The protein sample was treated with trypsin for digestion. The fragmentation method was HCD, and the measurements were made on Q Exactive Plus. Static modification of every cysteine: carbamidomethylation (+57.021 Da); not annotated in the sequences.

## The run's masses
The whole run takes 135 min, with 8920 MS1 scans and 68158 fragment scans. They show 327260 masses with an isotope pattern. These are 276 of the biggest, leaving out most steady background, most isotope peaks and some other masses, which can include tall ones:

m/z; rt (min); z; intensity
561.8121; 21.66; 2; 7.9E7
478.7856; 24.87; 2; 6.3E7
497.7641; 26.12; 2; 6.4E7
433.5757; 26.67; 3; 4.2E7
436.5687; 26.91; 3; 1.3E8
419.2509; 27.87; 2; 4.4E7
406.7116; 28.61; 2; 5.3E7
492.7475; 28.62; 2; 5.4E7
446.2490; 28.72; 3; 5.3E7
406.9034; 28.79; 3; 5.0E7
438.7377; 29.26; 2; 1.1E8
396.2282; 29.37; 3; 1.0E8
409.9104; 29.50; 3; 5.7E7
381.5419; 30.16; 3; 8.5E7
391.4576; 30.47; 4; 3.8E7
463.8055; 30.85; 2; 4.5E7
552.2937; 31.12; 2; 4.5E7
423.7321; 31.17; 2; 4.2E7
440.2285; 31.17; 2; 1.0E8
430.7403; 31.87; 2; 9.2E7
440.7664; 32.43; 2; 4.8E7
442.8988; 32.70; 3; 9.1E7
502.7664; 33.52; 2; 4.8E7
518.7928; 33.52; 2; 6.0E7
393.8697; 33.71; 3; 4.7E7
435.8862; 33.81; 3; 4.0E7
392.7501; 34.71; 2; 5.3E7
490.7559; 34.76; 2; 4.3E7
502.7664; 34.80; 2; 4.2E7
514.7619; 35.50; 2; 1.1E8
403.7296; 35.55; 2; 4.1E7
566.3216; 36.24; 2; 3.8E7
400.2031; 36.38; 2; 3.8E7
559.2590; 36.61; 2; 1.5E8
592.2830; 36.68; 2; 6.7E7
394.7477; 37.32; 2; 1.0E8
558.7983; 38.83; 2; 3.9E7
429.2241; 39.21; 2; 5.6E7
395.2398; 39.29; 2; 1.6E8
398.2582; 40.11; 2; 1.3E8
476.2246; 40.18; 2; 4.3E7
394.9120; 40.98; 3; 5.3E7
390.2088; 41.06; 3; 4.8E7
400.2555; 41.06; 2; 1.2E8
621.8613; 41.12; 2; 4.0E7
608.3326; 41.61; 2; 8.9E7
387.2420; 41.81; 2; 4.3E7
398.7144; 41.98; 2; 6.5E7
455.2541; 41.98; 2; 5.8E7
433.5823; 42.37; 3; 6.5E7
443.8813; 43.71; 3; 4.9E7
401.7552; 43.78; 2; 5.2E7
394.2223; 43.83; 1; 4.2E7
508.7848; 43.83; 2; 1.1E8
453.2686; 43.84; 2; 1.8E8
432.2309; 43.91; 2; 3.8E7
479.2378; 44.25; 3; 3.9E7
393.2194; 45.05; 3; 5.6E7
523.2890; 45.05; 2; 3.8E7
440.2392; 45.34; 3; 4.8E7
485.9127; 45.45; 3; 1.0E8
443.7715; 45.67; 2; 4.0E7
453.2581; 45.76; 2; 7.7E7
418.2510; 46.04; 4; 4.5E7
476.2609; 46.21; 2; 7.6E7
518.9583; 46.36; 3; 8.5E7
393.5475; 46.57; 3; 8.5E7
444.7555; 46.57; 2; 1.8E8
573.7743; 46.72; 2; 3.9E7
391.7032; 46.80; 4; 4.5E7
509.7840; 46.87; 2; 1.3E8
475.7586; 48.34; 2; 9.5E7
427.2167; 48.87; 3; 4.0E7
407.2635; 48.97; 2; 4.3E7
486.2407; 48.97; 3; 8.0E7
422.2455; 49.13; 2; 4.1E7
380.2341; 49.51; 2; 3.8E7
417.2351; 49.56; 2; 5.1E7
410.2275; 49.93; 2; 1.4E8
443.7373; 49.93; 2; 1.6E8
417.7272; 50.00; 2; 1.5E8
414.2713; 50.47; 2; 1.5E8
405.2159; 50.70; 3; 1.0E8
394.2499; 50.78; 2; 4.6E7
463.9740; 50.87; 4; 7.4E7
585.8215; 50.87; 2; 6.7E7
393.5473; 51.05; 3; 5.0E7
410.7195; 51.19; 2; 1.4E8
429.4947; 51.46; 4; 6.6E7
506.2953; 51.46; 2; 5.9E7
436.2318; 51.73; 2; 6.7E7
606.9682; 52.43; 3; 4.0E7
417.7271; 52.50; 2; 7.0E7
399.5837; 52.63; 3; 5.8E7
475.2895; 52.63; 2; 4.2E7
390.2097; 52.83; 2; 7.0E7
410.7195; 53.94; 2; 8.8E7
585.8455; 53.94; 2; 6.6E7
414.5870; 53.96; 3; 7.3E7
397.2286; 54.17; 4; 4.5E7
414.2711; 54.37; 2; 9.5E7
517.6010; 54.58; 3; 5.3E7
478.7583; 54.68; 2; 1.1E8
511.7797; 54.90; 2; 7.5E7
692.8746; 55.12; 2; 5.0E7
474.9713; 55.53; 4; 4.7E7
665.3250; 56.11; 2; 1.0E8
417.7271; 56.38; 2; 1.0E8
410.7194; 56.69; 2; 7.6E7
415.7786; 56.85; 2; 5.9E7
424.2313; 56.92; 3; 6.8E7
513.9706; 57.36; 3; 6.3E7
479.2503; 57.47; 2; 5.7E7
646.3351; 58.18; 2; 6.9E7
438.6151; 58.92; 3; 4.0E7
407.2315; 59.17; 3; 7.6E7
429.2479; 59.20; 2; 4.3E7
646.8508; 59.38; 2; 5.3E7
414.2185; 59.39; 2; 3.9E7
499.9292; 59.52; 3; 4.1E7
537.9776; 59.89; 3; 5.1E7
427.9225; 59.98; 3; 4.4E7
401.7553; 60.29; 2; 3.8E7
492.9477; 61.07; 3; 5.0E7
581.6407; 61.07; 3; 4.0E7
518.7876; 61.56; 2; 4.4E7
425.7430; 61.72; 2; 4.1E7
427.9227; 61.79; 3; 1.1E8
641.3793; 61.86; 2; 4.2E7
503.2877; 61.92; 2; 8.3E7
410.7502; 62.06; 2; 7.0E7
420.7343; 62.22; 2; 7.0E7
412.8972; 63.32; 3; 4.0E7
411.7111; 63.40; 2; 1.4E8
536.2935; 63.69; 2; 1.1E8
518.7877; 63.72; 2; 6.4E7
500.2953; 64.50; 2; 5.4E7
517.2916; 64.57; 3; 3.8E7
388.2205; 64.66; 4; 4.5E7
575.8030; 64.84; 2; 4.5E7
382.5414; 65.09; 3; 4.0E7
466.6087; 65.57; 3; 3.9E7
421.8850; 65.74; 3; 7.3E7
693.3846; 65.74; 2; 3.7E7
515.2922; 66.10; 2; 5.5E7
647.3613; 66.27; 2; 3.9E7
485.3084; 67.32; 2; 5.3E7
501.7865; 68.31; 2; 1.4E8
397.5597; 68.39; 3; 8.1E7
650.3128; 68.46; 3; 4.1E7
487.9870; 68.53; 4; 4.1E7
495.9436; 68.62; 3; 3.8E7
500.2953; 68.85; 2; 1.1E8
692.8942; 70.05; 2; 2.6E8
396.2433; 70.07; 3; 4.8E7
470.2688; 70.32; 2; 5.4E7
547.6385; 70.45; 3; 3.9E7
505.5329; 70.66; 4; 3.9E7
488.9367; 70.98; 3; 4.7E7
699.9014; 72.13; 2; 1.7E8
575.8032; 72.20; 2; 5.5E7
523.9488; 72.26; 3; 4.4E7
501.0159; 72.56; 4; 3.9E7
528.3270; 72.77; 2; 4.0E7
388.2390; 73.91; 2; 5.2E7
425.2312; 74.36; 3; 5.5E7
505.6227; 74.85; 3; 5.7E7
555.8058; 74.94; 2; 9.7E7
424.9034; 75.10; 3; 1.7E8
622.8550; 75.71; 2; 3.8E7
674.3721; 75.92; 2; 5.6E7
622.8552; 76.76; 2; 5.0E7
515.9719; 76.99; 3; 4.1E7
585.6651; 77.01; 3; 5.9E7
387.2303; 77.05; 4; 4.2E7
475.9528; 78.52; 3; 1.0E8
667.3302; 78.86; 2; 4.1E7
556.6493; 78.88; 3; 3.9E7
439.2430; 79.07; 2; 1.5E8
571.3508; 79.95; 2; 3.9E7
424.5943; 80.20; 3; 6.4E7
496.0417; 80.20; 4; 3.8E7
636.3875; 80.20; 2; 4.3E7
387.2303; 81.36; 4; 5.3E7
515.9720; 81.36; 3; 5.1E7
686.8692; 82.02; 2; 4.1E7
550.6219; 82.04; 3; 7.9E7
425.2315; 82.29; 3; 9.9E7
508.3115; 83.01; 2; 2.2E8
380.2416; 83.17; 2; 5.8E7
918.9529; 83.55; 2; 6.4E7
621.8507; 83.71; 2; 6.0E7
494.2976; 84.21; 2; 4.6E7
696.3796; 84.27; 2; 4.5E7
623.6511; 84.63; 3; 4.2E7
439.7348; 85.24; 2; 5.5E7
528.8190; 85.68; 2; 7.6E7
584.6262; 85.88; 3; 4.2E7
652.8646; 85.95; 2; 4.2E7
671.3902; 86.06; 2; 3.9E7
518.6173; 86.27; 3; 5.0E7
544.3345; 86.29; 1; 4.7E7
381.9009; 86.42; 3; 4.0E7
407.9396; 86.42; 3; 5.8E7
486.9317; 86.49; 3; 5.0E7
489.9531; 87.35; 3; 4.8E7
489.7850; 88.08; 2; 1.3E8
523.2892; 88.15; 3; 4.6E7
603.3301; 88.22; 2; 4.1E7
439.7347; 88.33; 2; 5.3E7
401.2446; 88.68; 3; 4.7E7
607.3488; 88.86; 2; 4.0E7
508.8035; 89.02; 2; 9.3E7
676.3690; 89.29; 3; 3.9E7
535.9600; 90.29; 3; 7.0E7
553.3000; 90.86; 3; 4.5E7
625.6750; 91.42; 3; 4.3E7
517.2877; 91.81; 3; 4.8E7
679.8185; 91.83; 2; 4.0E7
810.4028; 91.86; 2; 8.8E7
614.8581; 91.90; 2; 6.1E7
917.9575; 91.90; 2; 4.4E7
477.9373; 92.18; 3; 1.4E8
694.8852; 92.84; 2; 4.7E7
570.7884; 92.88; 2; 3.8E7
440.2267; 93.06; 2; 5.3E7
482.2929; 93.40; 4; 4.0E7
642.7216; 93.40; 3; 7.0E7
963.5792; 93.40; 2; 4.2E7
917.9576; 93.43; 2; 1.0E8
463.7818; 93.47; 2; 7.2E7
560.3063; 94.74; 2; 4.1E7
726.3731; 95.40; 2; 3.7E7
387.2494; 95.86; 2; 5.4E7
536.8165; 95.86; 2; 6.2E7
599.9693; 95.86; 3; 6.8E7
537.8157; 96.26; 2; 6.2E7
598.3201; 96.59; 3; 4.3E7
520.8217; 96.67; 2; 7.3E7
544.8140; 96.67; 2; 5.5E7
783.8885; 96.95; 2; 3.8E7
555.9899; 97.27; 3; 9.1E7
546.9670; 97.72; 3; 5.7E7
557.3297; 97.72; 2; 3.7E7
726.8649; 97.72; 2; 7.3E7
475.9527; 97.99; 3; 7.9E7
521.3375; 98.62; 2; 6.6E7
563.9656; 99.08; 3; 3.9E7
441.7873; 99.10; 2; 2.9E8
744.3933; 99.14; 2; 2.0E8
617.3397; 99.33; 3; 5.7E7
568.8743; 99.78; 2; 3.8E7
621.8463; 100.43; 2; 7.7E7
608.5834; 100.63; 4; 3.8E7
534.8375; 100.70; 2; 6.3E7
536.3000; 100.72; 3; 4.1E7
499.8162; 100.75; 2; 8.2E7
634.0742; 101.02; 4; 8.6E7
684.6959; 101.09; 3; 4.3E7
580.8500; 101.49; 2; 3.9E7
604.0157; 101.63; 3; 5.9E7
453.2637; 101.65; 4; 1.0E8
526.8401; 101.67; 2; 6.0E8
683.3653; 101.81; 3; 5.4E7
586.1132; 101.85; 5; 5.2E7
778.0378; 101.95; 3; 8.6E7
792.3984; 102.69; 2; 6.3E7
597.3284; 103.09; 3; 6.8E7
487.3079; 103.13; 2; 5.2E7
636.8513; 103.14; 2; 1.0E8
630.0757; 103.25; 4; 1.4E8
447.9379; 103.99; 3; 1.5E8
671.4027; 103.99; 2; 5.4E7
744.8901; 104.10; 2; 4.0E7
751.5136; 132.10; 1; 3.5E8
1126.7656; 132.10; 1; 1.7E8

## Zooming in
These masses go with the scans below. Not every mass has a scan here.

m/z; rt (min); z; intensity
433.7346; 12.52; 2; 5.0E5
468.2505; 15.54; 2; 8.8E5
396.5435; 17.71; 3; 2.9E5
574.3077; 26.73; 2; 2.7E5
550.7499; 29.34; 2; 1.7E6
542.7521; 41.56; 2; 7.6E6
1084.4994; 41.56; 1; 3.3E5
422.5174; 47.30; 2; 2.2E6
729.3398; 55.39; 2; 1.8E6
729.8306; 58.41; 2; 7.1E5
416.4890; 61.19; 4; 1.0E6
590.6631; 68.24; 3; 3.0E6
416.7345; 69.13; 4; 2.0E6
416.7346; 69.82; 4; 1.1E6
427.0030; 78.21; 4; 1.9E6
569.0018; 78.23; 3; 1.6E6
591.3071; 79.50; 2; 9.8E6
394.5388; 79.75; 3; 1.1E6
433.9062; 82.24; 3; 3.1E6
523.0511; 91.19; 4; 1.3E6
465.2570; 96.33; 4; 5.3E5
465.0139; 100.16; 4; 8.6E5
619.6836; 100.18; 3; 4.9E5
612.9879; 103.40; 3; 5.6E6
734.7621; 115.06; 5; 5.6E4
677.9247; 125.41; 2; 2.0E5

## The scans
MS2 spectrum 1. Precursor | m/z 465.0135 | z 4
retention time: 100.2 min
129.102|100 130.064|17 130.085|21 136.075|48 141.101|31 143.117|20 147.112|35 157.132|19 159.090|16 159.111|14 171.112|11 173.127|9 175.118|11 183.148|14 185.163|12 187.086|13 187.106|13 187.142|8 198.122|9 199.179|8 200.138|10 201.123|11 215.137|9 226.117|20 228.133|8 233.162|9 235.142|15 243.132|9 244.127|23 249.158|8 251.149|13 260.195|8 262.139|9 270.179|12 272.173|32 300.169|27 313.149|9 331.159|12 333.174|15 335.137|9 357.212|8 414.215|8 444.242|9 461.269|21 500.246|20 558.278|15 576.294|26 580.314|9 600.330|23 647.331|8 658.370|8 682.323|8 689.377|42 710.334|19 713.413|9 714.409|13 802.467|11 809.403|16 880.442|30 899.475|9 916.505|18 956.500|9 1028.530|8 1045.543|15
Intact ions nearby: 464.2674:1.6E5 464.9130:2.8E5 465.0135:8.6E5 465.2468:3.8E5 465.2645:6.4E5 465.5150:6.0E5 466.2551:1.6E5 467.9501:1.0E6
Best hit: VSDKIGVIENLLDKADK
Reliability: firm
Explained peaks: 129.102 [y1-H2O], 130.085 [y1-NH3], 147.112 [y1], 159.111 [a2], 187.106 [b2], 244.127 [y2-H2O], 262.139 [y2], 270.179 [IGV internal], 313.149 [SDK-H2O internal], 331.159 [SDK internal], 333.174 [y3], 357.212 [DKI internal], 444.242 [y4-NH3], 461.269 [y4], 558.278 [y5-H2O], 576.294 [y5], 600.330 [b6], 689.377 [y6], 714.409 [y13^2+], 802.467 [y7], 899.475 [y8-NH3], 916.505 [y8], 1045.543 [y9]

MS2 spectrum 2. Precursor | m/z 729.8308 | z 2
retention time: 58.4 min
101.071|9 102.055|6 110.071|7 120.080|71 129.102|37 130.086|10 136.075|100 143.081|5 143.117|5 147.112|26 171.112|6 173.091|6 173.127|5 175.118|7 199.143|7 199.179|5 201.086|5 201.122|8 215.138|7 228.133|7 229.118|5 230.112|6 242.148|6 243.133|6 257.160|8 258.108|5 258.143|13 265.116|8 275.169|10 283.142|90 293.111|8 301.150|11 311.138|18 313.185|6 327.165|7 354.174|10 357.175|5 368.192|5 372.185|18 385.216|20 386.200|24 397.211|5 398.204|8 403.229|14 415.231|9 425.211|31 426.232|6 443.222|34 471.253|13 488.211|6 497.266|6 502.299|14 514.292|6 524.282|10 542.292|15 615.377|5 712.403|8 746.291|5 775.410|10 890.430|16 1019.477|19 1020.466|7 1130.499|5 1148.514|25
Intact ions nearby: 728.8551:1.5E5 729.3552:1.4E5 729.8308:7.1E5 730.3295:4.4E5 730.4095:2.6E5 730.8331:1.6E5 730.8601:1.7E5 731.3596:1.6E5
Best hit: FYEEN(+0.98)CLVQQK
Reliability: firm
Explained peaks: 101.071 [imm. Q], 102.055 [imm. E], 120.080 [imm. F], 129.102 [y1-H2O], 130.086 [y1-NH3], 136.075 [imm. Y], 147.112 [y1], 228.133 [VQ internal], 257.160 [y2-H2O], 258.143 [y2-NH3], 265.116 [YE-CO internal], 275.169 [y2], 283.142 [a2], 293.111 [YE internal], 311.138 [b2], 385.216 [y3-H2O], 386.200 [y3-NH3], 403.229 [y3], 488.211 [N(+0.98)CLV internal], 502.299 [y4], 615.377 [y5], 775.410 [y6], 890.430 [y7], 1019.477 [y8], 1130.499 [y9-H2O], 1148.514 [y9]

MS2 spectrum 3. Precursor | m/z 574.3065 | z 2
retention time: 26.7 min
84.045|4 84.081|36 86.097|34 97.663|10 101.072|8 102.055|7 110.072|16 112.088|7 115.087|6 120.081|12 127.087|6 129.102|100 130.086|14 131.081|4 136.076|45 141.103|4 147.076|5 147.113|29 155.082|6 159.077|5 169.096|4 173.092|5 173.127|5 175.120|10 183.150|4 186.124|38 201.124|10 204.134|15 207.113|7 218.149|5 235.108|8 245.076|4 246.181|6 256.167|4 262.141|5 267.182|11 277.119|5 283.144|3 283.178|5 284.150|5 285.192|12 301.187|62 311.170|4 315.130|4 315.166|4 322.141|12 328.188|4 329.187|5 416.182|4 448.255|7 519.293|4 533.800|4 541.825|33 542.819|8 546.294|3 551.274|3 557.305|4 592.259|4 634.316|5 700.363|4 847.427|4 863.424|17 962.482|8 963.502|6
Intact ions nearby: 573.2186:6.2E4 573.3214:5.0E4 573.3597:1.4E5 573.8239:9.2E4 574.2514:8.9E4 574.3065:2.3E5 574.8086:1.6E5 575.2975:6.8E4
Best hit: GKVTQDAFPGK
Reliability: firm
Explained peaks: 84.045 [imm. Q-NH3], 84.081 [imm. K-NH3], 101.072 [imm. Q], 120.081 [imm. F], 129.102 [y1-H2O], 130.086 [y1-NH3], 147.113 [y1], 169.096 [b2-NH3], 186.124 [b2], 204.134 [y2], 267.182 [b3-H2O], 283.178 [y3-H2O], 285.192 [b3], 301.187 [y3], 315.130 [QDA internal], 315.166 [b6^2+], 448.255 [y4], 519.293 [y5], 634.316 [y6], 700.363 [b7], 847.427 [b8], 863.424 [y8]

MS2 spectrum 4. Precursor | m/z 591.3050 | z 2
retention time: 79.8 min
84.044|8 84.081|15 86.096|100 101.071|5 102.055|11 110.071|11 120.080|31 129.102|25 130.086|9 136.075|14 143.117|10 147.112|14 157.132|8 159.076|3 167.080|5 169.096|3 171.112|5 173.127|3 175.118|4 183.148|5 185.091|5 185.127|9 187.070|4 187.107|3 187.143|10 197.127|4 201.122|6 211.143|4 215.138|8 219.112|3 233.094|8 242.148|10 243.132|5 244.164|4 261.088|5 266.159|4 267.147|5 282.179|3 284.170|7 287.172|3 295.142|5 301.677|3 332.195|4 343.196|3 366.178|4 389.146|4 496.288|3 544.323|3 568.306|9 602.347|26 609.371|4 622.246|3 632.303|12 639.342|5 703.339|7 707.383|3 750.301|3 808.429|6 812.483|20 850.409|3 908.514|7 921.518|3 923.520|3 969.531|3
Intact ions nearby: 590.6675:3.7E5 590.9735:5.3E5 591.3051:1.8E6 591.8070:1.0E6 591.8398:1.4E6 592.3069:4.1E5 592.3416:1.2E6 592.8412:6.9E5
Best hit: EMITYFIHK
Reliability: firm
Explained peaks: 84.044 [imm. E-H2O], 84.081 [imm. K-NH3], 86.096 [imm. L/I], 102.055 [a1], 110.071 [imm. H], 120.080 [imm. F], 129.102 [y1-H2O], 130.086 [y1-NH3], 136.075 [imm. Y], 147.112 [y1], 187.143 [IT-CO internal], 197.127 [IT-H2O internal], 215.138 [IT internal], 233.094 [a2], 261.088 [b2], 266.159 [y2-H2O], 267.147 [y2-NH3], 284.170 [y2], 544.323 [y4], 707.383 [y5], 808.429 [y6], 921.518 [y7]

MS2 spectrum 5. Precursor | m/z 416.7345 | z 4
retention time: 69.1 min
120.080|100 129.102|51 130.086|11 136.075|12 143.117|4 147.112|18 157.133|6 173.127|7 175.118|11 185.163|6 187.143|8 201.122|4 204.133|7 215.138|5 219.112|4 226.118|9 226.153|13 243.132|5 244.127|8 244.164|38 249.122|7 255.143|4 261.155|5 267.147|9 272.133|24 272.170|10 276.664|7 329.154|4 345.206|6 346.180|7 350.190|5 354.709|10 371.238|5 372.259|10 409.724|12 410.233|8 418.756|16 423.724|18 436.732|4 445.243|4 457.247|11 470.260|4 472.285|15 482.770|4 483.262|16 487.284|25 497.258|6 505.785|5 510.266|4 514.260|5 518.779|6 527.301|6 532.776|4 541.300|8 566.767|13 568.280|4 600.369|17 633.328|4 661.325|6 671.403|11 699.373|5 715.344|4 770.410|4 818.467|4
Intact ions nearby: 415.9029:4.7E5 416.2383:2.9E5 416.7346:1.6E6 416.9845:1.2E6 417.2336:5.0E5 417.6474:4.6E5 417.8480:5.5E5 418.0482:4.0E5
Best hit: RN(+0.98)GKIEFFALDKPK
Reliability: firm
Explained peaks: 120.080 [imm. F], 129.102 [y1-H2O], 130.086 [y1-NH3], 147.112 [y1], 215.138 [IE-CO internal], 219.112 [FA internal], 226.153 [y2-H2O], 243.132 [IE internal], 244.127 [DK internal], 244.164 [y2], 272.133 [b2], 276.664 [b5-H2O^2+], 329.154 [b3], 350.190 [b6^2+], 372.259 [y3], 423.724 [b7^2+], 457.247 [b4], 470.260 [y4-NH3], 487.284 [y4], 497.258 [b8^2+], 532.776 [b9^2+], 600.369 [y5], 671.403 [y6], 699.373 [b6], 818.467 [y7]

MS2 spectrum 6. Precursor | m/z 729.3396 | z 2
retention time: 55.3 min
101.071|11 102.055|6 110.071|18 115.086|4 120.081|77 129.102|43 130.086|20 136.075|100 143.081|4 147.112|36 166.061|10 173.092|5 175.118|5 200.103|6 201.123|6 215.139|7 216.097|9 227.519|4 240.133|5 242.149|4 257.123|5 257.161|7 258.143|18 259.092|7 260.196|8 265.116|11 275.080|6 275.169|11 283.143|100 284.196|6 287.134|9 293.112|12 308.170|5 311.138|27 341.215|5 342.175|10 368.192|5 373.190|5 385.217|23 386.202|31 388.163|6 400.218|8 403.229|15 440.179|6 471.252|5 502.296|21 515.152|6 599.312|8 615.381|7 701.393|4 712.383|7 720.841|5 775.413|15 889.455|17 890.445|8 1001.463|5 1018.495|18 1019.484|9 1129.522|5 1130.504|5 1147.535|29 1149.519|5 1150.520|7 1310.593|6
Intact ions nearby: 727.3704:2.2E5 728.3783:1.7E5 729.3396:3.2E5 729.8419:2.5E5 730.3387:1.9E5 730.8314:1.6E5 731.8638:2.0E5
Relative to scan 2, this peptide measures about 0.98 Da lighter. Shared peaks include scan 2's b2, y1, y2, y3, y4, y5 and y6. Moved by the same mass: scan 2's y7 to 889.455, y8 to 1018.495, y9 to 1147.535.
Best hit: FYEENCLVQQK
Reliability: firm
Explained peaks: 101.071 [imm. Q], 102.055 [imm. E], 120.081 [imm. F], 129.102 [y1-H2O], 130.086 [y1-NH3], 136.075 [imm. Y], 147.112 [y1], 257.123 [QQ internal], 257.161 [y2-H2O], 258.143 [y2-NH3], 259.092 [EE internal], 265.116 [YE-CO internal], 275.080 [NC internal], 275.169 [y2], 283.143 [a2], 293.112 [YE internal], 311.138 [b2], 341.215 [LVQ internal], 373.190 [CLV internal], 385.217 [y3-H2O], 386.202 [y3-NH3], 388.163 [NCL internal], 403.229 [y3], 440.179 [b3], 502.296 [y4], 615.381 [y5], 775.413 [y6], 889.455 [y7], 1001.463 [y8-NH3], 1018.495 [y8], 1129.522 [y9-H2O], 1130.504 [y9-NH3], 1147.535 [y9], 1310.593 [y10]

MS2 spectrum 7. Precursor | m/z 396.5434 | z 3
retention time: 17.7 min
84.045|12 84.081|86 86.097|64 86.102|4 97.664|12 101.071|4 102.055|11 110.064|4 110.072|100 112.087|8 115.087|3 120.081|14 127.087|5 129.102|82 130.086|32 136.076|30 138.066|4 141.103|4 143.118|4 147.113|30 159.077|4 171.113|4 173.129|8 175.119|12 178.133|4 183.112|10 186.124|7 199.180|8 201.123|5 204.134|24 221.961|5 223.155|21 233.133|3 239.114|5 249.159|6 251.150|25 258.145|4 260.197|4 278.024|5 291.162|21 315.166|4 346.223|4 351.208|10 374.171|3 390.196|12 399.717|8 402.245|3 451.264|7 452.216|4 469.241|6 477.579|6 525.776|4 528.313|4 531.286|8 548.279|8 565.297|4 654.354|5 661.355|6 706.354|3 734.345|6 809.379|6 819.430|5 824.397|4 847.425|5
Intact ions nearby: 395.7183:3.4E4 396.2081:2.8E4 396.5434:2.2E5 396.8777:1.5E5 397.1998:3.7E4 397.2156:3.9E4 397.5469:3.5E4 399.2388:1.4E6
Best hit: HLIYRDGEGK
Reliability: good
Explained peaks: 84.045 [imm. E-H2O], 84.081 [imm. K-NH3], 86.097 [imm. L/I], 102.055 [imm. E], 110.072 [imm. H], 112.087 [imm. R-NH3], 129.102 [y1-H2O], 130.086 [y1-NH3], 136.076 [imm. Y], 147.113 [y1], 186.124 [y2-H2O], 204.134 [y2], 223.155 [a2], 251.150 [b2], 315.166 [y3-H2O], 346.223 [b3-H2O], 390.196 [y4], 399.717 [b6^2+], 469.241 [y8^2+], 525.776 [y9^2+], 548.279 [IYRD internal], 824.397 [y7]

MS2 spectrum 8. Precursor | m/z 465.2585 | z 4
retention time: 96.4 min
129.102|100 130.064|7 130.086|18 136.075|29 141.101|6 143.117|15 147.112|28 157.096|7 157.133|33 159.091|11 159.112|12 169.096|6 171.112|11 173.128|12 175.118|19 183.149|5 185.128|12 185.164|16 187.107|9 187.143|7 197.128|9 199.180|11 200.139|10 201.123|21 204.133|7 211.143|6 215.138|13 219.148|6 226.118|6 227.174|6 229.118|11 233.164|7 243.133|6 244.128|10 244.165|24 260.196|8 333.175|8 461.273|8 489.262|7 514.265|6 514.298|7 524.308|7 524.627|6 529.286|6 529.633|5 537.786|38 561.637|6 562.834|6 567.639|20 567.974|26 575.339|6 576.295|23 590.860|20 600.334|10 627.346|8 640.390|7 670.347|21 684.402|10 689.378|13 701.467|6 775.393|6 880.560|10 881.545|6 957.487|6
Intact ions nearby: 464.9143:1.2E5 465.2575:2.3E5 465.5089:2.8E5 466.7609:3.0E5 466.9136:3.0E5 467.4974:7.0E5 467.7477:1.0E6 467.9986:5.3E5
Compared with scan 1, this peptide measures about 0.98 Da heavier. Shared peaks include that scan's b2, b6, y1, y3, y4, y5 and y6.
Best hit: VSDKIGVIEN(+0.98)LLDKADK
Reliability: fair
Explained peaks: 129.102 [y1-H2O], 130.086 [y1-NH3], 147.112 [y1], 159.112 [a2], 169.096 [b2-H2O], 187.107 [b2], 244.128 [y2-H2O], 333.175 [y3], 461.273 [y4], 576.295 [y5], 600.334 [b6], 689.378 [y6]

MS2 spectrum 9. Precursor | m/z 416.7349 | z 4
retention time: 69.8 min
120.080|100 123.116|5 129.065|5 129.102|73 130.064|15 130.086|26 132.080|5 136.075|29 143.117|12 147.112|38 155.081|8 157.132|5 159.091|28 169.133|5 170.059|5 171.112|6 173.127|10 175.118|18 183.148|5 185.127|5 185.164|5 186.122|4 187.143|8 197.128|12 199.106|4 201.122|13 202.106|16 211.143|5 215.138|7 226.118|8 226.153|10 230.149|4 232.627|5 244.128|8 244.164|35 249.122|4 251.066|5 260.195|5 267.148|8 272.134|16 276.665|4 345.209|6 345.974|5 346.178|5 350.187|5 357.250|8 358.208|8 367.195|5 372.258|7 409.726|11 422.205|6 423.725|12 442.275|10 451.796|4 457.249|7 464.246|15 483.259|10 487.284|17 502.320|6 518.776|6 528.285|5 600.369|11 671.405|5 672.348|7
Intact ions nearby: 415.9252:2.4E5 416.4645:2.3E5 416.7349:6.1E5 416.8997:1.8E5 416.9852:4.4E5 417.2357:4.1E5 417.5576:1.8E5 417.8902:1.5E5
Same precursor as scan 5. Shared peaks include that scan's b6^2+, b7^2+, y1, y2, y3, y4, y5 and y6.
Best hit: RN(+0.98)GKIEFFALDKPK
Reliability: firm
Explained peaks: 120.080 [imm. F], 129.102 [y1-H2O], 130.086 [y1-NH3], 147.112 [y1], 226.153 [y2-H2O], 244.164 [y2], 272.134 [b2], 276.665 [b5-H2O^2+], 350.187 [b6^2+], 372.258 [y3], 423.725 [b7^2+], 457.249 [b4], 487.284 [y4], 600.369 [y5], 671.405 [y6]

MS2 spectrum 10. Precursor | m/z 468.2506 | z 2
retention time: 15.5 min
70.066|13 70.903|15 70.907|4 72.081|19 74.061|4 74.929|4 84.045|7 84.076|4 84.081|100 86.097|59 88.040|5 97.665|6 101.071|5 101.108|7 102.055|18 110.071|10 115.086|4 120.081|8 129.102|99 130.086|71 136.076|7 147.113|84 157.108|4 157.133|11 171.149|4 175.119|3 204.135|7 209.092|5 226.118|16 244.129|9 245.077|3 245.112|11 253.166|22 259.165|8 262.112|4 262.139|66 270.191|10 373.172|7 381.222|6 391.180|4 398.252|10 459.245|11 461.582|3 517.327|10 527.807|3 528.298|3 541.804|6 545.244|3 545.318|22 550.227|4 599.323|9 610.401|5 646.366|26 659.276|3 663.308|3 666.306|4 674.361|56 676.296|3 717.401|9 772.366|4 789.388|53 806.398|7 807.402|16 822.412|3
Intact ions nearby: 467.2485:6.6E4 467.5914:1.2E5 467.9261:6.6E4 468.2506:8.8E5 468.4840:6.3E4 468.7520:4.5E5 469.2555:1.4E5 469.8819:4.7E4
Best hit: IRQFEN(+0.98)K
Reliability: firm
Explained peaks: 84.045 [imm. E-H2O], 84.081 [imm. K-NH3], 86.097 [imm. L/I], 101.071 [imm. Q], 101.108 [imm. K], 102.055 [imm. E], 120.081 [imm. F], 129.102 [y1-H2O], 130.086 [y1-NH3], 147.113 [y1], 244.129 [y2-H2O], 245.077 [EN(+0.98) internal], 245.112 [y2-NH3], 253.166 [b2-NH3], 262.139 [y2], 270.191 [b2], 373.172 [y3-H2O], 381.222 [b3-NH3], 391.180 [y3], 398.252 [b3], 459.245 [parent-H2O^2+], 517.327 [a4], 545.318 [b4], 646.366 [a5], 666.306 [y5], 674.361 [b5], 772.366 [b6-NH3], 789.388 [b6], 822.412 [y6]

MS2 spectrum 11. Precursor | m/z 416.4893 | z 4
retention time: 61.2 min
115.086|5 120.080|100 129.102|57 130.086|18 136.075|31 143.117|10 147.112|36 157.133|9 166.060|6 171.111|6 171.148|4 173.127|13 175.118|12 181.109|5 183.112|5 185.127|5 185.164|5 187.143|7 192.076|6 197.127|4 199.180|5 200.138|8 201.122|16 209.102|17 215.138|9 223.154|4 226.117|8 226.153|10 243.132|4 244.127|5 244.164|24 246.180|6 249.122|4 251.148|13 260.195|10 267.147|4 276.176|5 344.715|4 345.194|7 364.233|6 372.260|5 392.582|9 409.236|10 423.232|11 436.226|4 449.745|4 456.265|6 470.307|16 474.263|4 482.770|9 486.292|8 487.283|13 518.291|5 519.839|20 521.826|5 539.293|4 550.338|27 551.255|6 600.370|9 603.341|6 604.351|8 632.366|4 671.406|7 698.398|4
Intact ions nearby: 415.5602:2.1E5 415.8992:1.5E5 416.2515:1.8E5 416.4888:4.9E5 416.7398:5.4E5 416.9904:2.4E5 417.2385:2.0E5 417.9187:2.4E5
Against scan 5, this peptide measures about 0.98 Da lighter. Recurring here: scan 5's y1, y2, y3, y4, y5 and y6. Shifted by that mass, divided by the ion's charge: scan 5's b4 to 456.265, b6 to 698.398, b7^2+ to 423.232.
Best hit: RNGKIEFFALDKPK
Reliability: firm
Explained peaks: 120.080 [imm. F], 129.102 [y1-H2O], 130.086 [y1-NH3], 147.112 [y1], 226.153 [y2-H2O], 244.164 [y2], 276.176 [b5-H2O^2+], 372.260 [y3], 423.232 [b7^2+], 456.265 [b4], 474.263 [y8-H2O^2+], 487.283 [y4], 518.291 [KIEF internal], 600.370 [y5], 671.406 [y6], 698.398 [b6]

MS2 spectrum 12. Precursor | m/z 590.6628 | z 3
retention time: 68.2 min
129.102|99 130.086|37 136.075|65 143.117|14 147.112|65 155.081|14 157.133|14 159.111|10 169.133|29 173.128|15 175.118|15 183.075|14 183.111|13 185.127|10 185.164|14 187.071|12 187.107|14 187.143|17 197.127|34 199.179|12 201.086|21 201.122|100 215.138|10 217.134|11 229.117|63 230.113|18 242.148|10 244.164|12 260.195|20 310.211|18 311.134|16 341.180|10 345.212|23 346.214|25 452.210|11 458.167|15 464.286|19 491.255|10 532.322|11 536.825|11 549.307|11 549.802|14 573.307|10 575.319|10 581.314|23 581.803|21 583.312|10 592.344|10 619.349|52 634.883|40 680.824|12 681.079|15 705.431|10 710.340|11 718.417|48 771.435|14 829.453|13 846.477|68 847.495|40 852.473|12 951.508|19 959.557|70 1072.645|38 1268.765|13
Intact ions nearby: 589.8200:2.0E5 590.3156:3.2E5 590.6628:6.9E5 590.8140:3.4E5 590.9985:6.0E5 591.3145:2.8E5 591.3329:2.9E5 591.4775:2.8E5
Best hit: VEEGSPVILQVSTGARK
Reliability: firm
Explained peaks: 129.102 [y1-H2O], 130.086 [y1-NH3], 147.112 [y1], 159.111 [VS-CO internal], 169.133 [PV-CO internal], 187.071 [EG internal], 187.107 [VS internal], 197.127 [PV internal], 201.122 [a2], 229.117 [b2], 230.113 [TGA internal], 242.148 [LQ internal], 310.211 [PVI internal], 341.180 [GSPV internal], 532.322 [y5], 536.825 [y10^2+], 619.349 [y6], 634.883 [y12^2+], 718.417 [y7], 771.435 [y15^2+], 829.453 [y8-NH3], 846.477 [y8], 959.557 [y9], 1072.645 [y10], 1268.765 [y12]

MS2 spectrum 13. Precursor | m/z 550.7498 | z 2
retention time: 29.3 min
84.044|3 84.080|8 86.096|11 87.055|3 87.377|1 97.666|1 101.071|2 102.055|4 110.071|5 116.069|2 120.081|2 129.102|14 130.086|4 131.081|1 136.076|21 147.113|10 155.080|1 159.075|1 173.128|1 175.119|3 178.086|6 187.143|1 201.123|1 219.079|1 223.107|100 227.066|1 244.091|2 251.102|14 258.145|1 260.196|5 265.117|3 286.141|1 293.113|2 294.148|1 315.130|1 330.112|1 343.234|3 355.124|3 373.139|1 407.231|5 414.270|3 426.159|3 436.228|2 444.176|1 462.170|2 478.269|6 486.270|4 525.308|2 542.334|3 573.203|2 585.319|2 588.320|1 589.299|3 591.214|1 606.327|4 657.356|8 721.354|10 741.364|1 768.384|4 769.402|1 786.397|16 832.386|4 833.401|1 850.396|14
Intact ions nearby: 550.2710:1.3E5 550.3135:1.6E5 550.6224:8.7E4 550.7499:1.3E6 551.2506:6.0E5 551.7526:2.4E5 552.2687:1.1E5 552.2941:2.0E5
Best hit: SYEN(+0.98)QAM(+15.99)LK
Reliability: firm
Explained peaks: 84.044 [imm. E-H2O], 84.080 [imm. K-NH3], 86.096 [imm. L/I], 101.071 [imm. Q], 102.055 [imm. E], 129.102 [y1-H2O], 130.086 [y1-NH3], 136.076 [imm. Y], 147.113 [y1], 219.079 [AM(+15.99) internal], 223.107 [a2], 244.091 [N(+0.98)Q internal], 251.102 [b2], 260.196 [y2], 265.117 [YE-CO internal], 293.113 [YE internal], 315.130 [N(+0.98)QA internal], 343.234 [y3-CH4SO], 407.231 [y3], 414.270 [y4-CH4SO], 478.269 [y4], 589.299 [y5-NH3], 606.327 [y5], 657.356 [y6-CH4SO], 721.354 [y6], 786.397 [y7-CH4SO], 832.386 [y7-H2O], 850.396 [y7]

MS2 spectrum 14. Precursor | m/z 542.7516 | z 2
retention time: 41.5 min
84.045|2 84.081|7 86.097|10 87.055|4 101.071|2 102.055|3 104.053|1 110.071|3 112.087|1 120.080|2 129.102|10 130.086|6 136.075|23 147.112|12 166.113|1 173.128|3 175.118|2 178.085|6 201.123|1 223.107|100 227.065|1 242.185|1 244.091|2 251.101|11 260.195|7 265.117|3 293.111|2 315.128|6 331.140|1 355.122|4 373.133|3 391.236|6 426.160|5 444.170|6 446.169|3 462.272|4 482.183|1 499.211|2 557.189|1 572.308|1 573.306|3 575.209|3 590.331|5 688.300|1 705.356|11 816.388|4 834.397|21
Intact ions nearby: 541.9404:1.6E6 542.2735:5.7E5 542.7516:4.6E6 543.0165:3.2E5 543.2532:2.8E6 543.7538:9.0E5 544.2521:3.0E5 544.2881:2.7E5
Against scan 13, the neutral mass is about 16.00 Da lighter. The peaks in common include scan 13's b2, y1 and y2. Moved by the same mass: scan 13's y3 to 391.236, y4 to 462.272, y5 to 590.331, y6 to 705.356, y7 to 834.397.
Best hit: SYEN(+0.98)QAMLK
Reliability: firm
Explained peaks: 84.045 [imm. E-H2O], 84.081 [imm. K-NH3], 86.097 [imm. L/I], 101.071 [imm. Q], 102.055 [imm. E], 104.053 [imm. M], 129.102 [y1-H2O], 130.086 [y1-NH3], 136.075 [imm. Y], 147.112 [y1], 223.107 [a2], 242.185 [y2-H2O], 244.091 [N(+0.98)Q internal], 251.101 [b2], 260.195 [y2], 265.117 [YE-CO internal], 293.111 [YE internal], 315.128 [N(+0.98)QA internal], 331.140 [QAM internal], 355.122 [EN(+0.98)Q-H2O internal], 373.133 [EN(+0.98)Q internal], 391.236 [y3], 444.170 [EN(+0.98)QA internal], 446.169 [N(+0.98)QAM internal], 462.272 [y4], 573.306 [y5-NH3], 590.331 [y5], 705.356 [y6], 816.388 [y7-H2O], 834.397 [y7]

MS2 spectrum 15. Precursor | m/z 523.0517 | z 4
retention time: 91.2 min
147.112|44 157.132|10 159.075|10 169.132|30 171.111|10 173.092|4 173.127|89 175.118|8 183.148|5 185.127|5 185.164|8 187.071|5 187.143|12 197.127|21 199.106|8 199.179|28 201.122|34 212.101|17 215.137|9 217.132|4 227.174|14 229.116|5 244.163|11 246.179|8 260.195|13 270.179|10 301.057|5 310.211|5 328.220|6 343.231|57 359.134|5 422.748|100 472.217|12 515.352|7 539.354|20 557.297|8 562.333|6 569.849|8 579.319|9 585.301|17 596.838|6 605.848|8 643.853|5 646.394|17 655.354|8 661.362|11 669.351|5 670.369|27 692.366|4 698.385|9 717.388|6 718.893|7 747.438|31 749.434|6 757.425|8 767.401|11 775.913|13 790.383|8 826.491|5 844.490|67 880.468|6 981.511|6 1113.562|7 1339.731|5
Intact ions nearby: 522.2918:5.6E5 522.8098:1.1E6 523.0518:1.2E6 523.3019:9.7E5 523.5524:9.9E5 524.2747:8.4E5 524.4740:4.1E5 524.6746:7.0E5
Best hit: LITLHERLFSEPNPVPVK
Reliability: firm
Explained peaks: 147.112 [y1], 199.179 [a2], 227.174 [b2], 246.179 [y2], 270.179 [y5^2+], 310.211 [b3-H2O], 328.220 [b3], 343.231 [y3], 539.354 [y5], 557.297 [y10^2+], 562.333 [b9^2+], 596.838 [b10-H2O^2+], 605.848 [b10^2+], 661.362 [b11-H2O^2+], 670.369 [b11^2+], 718.893 [b12^2+], 767.401 [b13-NH3^2+], 775.913 [b13^2+], 1339.731 [b11]

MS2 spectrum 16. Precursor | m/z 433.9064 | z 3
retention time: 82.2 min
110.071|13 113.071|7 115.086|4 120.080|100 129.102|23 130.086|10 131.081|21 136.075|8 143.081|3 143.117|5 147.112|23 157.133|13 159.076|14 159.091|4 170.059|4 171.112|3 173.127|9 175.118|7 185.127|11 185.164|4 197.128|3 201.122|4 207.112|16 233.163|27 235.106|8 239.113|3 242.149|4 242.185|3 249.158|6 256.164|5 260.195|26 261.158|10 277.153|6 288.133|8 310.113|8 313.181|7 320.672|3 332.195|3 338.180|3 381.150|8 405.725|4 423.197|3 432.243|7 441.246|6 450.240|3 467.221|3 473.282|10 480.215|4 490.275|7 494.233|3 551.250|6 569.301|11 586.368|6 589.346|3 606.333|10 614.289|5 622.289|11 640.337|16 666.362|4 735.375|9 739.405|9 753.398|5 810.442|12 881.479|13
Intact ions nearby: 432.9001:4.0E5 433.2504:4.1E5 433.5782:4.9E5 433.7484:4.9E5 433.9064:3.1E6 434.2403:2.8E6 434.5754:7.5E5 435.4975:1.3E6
Best hit: ASFLAAVAHGDIK
Reliability: firm
Explained peaks: 110.071 [imm. H], 115.086 [AA-CO internal], 120.080 [imm. F], 129.102 [y1-H2O], 130.086 [y1-NH3], 131.081 [a2], 143.081 [AA internal], 143.117 [AV-CO internal], 147.112 [y1], 157.133 [LA-CO internal], 159.076 [b2], 171.112 [AV internal], 185.127 [LA internal], 207.112 [SF-CO internal], 233.163 [FL-CO internal], 235.106 [SF internal], 242.149 [AAV internal], 242.185 [y2-H2O], 256.164 [LAA internal], 260.195 [y2], 261.158 [FL internal], 288.133 [b3-H2O], 310.113 [HGD internal], 320.672 [y6^2+], 332.195 [y10^3+], 381.150 [AHGD internal], 405.725 [y8^2+], 423.197 [HGDI internal], 432.243 [y4], 441.246 [y9^2+], 569.301 [y5], 640.337 [y6], 739.405 [y7], 810.442 [y8], 881.479 [y9]

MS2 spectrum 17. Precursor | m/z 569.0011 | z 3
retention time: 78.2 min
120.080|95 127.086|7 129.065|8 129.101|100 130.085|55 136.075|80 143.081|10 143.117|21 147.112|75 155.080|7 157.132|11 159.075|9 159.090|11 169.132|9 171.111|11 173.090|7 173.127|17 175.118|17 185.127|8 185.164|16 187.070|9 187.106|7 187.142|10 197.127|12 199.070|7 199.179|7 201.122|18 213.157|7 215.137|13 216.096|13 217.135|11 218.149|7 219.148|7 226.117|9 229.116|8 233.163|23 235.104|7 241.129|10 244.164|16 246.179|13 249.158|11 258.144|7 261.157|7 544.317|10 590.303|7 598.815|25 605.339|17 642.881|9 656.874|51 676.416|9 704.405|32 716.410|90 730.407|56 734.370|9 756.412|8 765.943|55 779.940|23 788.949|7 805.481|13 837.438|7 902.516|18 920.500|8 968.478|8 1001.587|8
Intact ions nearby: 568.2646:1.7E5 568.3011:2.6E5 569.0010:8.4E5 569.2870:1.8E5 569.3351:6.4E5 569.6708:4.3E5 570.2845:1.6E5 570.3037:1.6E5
Best hit: TRIFSVVGARPQFVK
Reliability: firm
Explained peaks: 120.080 [imm. F], 129.101 [y1-H2O], 130.085 [y1-NH3], 147.112 [y1], 197.127 [y3^2+], 241.129 [b2-NH3], 246.179 [y2], 261.157 [y4^2+], 544.317 [b10^2+], 605.339 [b5], 656.874 [b12^2+], 704.405 [b6], 730.407 [b13^2+], 779.940 [b14^2+], 902.516 [y8], 1001.587 [y9]

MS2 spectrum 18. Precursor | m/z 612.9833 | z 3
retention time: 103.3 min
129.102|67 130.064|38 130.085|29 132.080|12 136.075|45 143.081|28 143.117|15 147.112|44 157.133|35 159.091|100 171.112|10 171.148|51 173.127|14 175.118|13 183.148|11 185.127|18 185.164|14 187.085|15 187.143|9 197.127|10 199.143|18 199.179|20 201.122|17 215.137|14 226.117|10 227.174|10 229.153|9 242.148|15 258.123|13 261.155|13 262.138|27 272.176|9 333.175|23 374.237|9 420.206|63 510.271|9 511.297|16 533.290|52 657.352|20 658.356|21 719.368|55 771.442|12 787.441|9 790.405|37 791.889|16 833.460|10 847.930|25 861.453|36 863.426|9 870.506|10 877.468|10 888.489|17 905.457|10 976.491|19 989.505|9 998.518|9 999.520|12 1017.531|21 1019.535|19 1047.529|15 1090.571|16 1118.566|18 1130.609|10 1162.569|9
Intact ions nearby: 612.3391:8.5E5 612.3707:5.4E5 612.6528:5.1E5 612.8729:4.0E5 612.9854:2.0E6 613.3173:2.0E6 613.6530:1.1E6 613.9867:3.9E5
Best hit: VVSTDGFIETYIHLGGK isolated at M+1
Reliability: good
Explained peaks: 129.102 [y1-H2O], 130.085 [y1-NH3], 136.075 [imm. Y], 147.112 [y1], 171.148 [a2], 199.143 [b2], 261.155 [y3], 374.237 [y4], 511.297 [y5], 787.441 [y7], 888.489 [y8], 999.520 [y9-H2O], 1017.531 [y9], 1130.609 [y10]

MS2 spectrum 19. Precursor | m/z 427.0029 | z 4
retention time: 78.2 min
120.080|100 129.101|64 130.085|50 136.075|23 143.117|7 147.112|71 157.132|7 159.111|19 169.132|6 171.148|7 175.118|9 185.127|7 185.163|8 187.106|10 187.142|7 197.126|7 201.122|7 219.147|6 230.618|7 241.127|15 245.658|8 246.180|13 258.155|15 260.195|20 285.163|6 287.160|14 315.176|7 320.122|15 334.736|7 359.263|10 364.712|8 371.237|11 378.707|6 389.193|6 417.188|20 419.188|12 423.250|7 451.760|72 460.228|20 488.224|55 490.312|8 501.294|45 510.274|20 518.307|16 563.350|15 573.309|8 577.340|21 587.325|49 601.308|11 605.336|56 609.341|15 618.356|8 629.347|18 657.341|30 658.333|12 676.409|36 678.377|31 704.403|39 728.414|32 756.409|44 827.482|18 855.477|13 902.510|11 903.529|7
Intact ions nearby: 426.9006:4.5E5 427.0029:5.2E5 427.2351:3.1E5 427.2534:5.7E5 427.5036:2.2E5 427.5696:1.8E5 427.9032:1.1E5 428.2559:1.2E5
Same neutral mass as scan 17, at another charge and at about the same time. Recurring here: scan 17's b5, b6, y1, y2, y3^2+ and y8.
Best hit: TRIFSVVGARPQFVK
Reliability: firm
Explained peaks: 120.080 [imm. F], 129.101 [y1-H2O], 130.085 [y1-NH3], 147.112 [y1], 159.111 [SV-CO internal], 187.106 [SV internal], 197.126 [y3^2+], 241.127 [b2-NH3], 246.180 [y2], 258.155 [b2], 285.163 [GAR internal], 371.237 [b3], 423.250 [y7^2+], 451.760 [y8^2+], 490.312 [a4], 501.294 [y9^2+], 518.307 [b4], 577.340 [a5], 587.325 [b5-H2O], 605.336 [b5], 618.356 [y5], 676.409 [a6], 704.403 [b6], 902.510 [y8]

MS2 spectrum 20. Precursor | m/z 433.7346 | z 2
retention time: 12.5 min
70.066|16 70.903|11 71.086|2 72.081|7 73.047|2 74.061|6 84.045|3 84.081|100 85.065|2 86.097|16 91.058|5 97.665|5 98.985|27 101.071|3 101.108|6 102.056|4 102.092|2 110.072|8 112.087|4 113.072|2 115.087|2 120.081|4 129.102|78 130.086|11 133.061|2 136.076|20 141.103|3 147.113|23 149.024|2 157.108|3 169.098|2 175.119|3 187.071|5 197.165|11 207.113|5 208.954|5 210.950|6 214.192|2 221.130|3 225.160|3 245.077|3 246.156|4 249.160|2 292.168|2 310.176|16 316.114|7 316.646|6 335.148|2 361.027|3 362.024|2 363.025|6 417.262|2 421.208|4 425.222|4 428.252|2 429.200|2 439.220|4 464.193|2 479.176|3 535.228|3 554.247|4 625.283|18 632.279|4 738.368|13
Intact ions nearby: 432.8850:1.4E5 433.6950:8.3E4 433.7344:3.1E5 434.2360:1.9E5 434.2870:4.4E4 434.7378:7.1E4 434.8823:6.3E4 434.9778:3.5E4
Best hit: KIAN(+0.98)EYK
Reliability: firm
Explained peaks: 84.045 [imm. E-H2O], 84.081 [imm. K-NH3], 86.097 [imm. L/I], 101.108 [a1], 102.056 [imm. E], 129.102 [y1-H2O], 130.086 [y1-NH3], 136.076 [imm. Y], 147.113 [y1], 214.192 [a2], 225.160 [b2-NH3], 292.168 [y2-H2O], 310.176 [y2], 316.114 [AN(+0.98)E internal], 421.208 [y3-H2O], 425.222 [parent-NH3^2+], 428.252 [b4], 429.200 [IAN(+0.98)E internal], 439.220 [y3], 479.176 [AN(+0.98)EY internal], 554.247 [y4], 625.283 [y5], 738.368 [y6]

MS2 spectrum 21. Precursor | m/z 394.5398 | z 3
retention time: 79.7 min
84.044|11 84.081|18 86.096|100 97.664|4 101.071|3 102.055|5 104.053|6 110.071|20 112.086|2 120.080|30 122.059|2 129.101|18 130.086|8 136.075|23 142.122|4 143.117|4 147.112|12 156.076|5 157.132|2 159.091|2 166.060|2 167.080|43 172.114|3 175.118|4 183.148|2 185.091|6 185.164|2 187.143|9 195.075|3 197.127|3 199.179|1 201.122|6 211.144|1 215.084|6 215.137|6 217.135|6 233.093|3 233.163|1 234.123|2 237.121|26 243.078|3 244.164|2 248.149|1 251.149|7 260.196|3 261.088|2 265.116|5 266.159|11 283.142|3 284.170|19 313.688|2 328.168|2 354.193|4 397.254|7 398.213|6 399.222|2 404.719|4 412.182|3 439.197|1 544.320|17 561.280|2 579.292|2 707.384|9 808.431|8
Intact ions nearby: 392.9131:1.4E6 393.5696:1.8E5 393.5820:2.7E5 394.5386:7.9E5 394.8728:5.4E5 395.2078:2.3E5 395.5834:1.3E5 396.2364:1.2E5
The same neutral mass as scan 4, in a different charge state and at about the same time. Shared peaks include scan 4's b2, y1, y2, y4, y5 and y6.
Best hit: EMITYFIHK
Reliability: firm
Explained peaks: 84.044 [imm. E-H2O], 84.081 [imm. K-NH3], 86.096 [imm. L/I], 102.055 [a1], 104.053 [imm. M], 110.071 [imm. H], 120.080 [imm. F], 129.101 [y1-H2O], 130.086 [y1-NH3], 136.075 [imm. Y], 147.112 [y1], 187.143 [IT-CO internal], 197.127 [IT-H2O internal], 215.137 [IT internal], 233.093 [a2], 237.121 [TY-CO internal], 243.078 [b2-H2O], 251.149 [IH internal], 261.088 [b2], 265.116 [TY internal], 266.159 [y2-H2O], 284.170 [y2], 354.193 [y5^2+], 397.254 [y3], 398.213 [FIH internal], 404.719 [y6^2+], 412.182 [TYF internal], 544.320 [y4], 561.280 [YFIH internal], 707.384 [y5], 808.431 [y6]

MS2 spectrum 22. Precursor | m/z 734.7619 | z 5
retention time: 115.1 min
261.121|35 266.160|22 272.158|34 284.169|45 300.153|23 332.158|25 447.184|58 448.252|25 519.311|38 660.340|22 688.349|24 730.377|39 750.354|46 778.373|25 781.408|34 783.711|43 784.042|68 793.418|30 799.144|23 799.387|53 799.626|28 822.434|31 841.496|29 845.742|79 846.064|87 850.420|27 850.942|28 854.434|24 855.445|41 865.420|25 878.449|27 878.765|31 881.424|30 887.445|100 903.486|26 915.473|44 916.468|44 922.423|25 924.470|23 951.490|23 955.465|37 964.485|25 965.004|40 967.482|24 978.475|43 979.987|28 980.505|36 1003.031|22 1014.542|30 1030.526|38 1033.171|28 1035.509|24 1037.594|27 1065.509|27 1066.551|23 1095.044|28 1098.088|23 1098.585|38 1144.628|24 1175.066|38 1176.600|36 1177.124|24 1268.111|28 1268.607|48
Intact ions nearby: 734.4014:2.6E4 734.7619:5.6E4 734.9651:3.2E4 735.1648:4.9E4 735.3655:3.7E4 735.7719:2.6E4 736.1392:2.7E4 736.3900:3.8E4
Best hit: GLAYAPYADLVWCETGKPDLEYARNFAEAIHK isolated at M+1
Reliability: good
Explained peaks: 266.160 [y2-H2O], 284.169 [y2], 300.153 [ADL internal], 332.158 [YAP internal], 447.184 [PYAD internal], 660.340 [y11^2+], 730.377 [y19^3+], 781.408 [y13^2+], 783.711 [y20^3+], 784.042 [y20^3+ 13C], 845.742 [y21^3+], 878.449 [y15-H2O^2+], 878.765 [y22^3+], 887.445 [y15^2+], 916.468 [y23^3+], 922.423 [b9], 951.490 [y16^2+], 978.475 [y25^3+], 1030.526 [y18^2+], 1035.509 [b10], 1095.044 [y19^2+], 1175.066 [y20^2+], 1268.111 [y21^2+], 1268.607 [y21^2+ 13C]

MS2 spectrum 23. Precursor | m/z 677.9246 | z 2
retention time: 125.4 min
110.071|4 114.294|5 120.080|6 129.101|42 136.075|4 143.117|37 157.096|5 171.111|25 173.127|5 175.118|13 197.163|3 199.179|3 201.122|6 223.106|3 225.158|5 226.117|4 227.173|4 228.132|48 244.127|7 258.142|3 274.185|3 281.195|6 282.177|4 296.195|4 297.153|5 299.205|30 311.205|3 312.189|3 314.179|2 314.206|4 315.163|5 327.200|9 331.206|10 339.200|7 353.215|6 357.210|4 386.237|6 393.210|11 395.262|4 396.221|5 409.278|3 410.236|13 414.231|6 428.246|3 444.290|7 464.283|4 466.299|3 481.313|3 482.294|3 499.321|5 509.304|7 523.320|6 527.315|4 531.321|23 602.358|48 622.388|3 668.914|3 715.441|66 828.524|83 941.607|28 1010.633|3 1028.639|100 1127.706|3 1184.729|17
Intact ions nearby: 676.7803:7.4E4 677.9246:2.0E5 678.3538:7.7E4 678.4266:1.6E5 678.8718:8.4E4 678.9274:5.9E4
Best hit: GIGVSIILASLGVR
Reliability: firm
Explained peaks: 129.101 [GV-CO internal], 143.117 [a2], 157.096 [GV internal], 171.111 [b2], 173.127 [SI-CO internal], 175.118 [y1], 199.179 [II-CO internal], 201.122 [SI internal], 226.117 [GVS-H2O internal], 227.173 [II internal], 228.132 [b3], 244.127 [GVS internal], 258.142 [SLG internal], 274.185 [y2], 296.195 [SII-H2O internal], 299.205 [a4], 314.179 [y3-NH3], 314.206 [SII internal], 327.200 [b4], 331.206 [y3], 357.210 [IGVS internal], 386.237 [a5], 396.221 [b5-H2O], 414.231 [b5], 444.290 [y4], 499.321 [a6], 509.304 [b6-H2O], 527.315 [b6], 531.321 [y5], 602.358 [y6], 622.388 [b7-H2O], 668.914 [parent-H2O^2+], 715.441 [y7], 828.524 [y8], 941.607 [y9], 1010.633 [y10-H2O], 1028.639 [y10], 1127.706 [y11], 1184.729 [y12]

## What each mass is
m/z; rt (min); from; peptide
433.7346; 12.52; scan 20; KIAN(+0.98)EYK
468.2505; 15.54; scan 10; IRQFEN(+0.98)K
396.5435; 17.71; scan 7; HLIYRDGEGK
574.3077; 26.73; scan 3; GKVTQDAFPGK
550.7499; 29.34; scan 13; SYEN(+0.98)QAM(+15.99)LK
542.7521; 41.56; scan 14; SYEN(+0.98)QAMLK
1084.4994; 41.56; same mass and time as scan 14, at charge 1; SYEN(+0.98)QAMLK
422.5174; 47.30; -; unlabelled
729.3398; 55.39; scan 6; FYEENCLVQQK
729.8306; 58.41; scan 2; FYEEN(+0.98)CLVQQK
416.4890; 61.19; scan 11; RNGKIEFFALDKPK
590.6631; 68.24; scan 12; VEEGSPVILQVSTGARK
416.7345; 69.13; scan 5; RN(+0.98)GKIEFFALDKPK
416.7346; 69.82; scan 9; RN(+0.98)GKIEFFALDKPK
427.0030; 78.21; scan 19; TRIFSVVGARPQFVK
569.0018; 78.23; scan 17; TRIFSVVGARPQFVK
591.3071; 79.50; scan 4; EMITYFIHK
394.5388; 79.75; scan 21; EMITYFIHK
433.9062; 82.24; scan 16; ASFLAAVAHGDIK
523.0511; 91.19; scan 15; LITLHERLFSEPNPVPVK
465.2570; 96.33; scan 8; VSDKIGVIEN(+0.98)LLDKADK (uncertain)
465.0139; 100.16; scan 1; VSDKIGVIENLLDKADK
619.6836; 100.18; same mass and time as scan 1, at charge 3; VSDKIGVIENLLDKADK
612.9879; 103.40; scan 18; VVSTDGFIETYIHLGGK isolated at M+1
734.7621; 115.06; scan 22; GLAYAPYADLVWCETGKPDLEYARNFAEAIHK isolated at M+1
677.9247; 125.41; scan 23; GIGVSIILASLGVR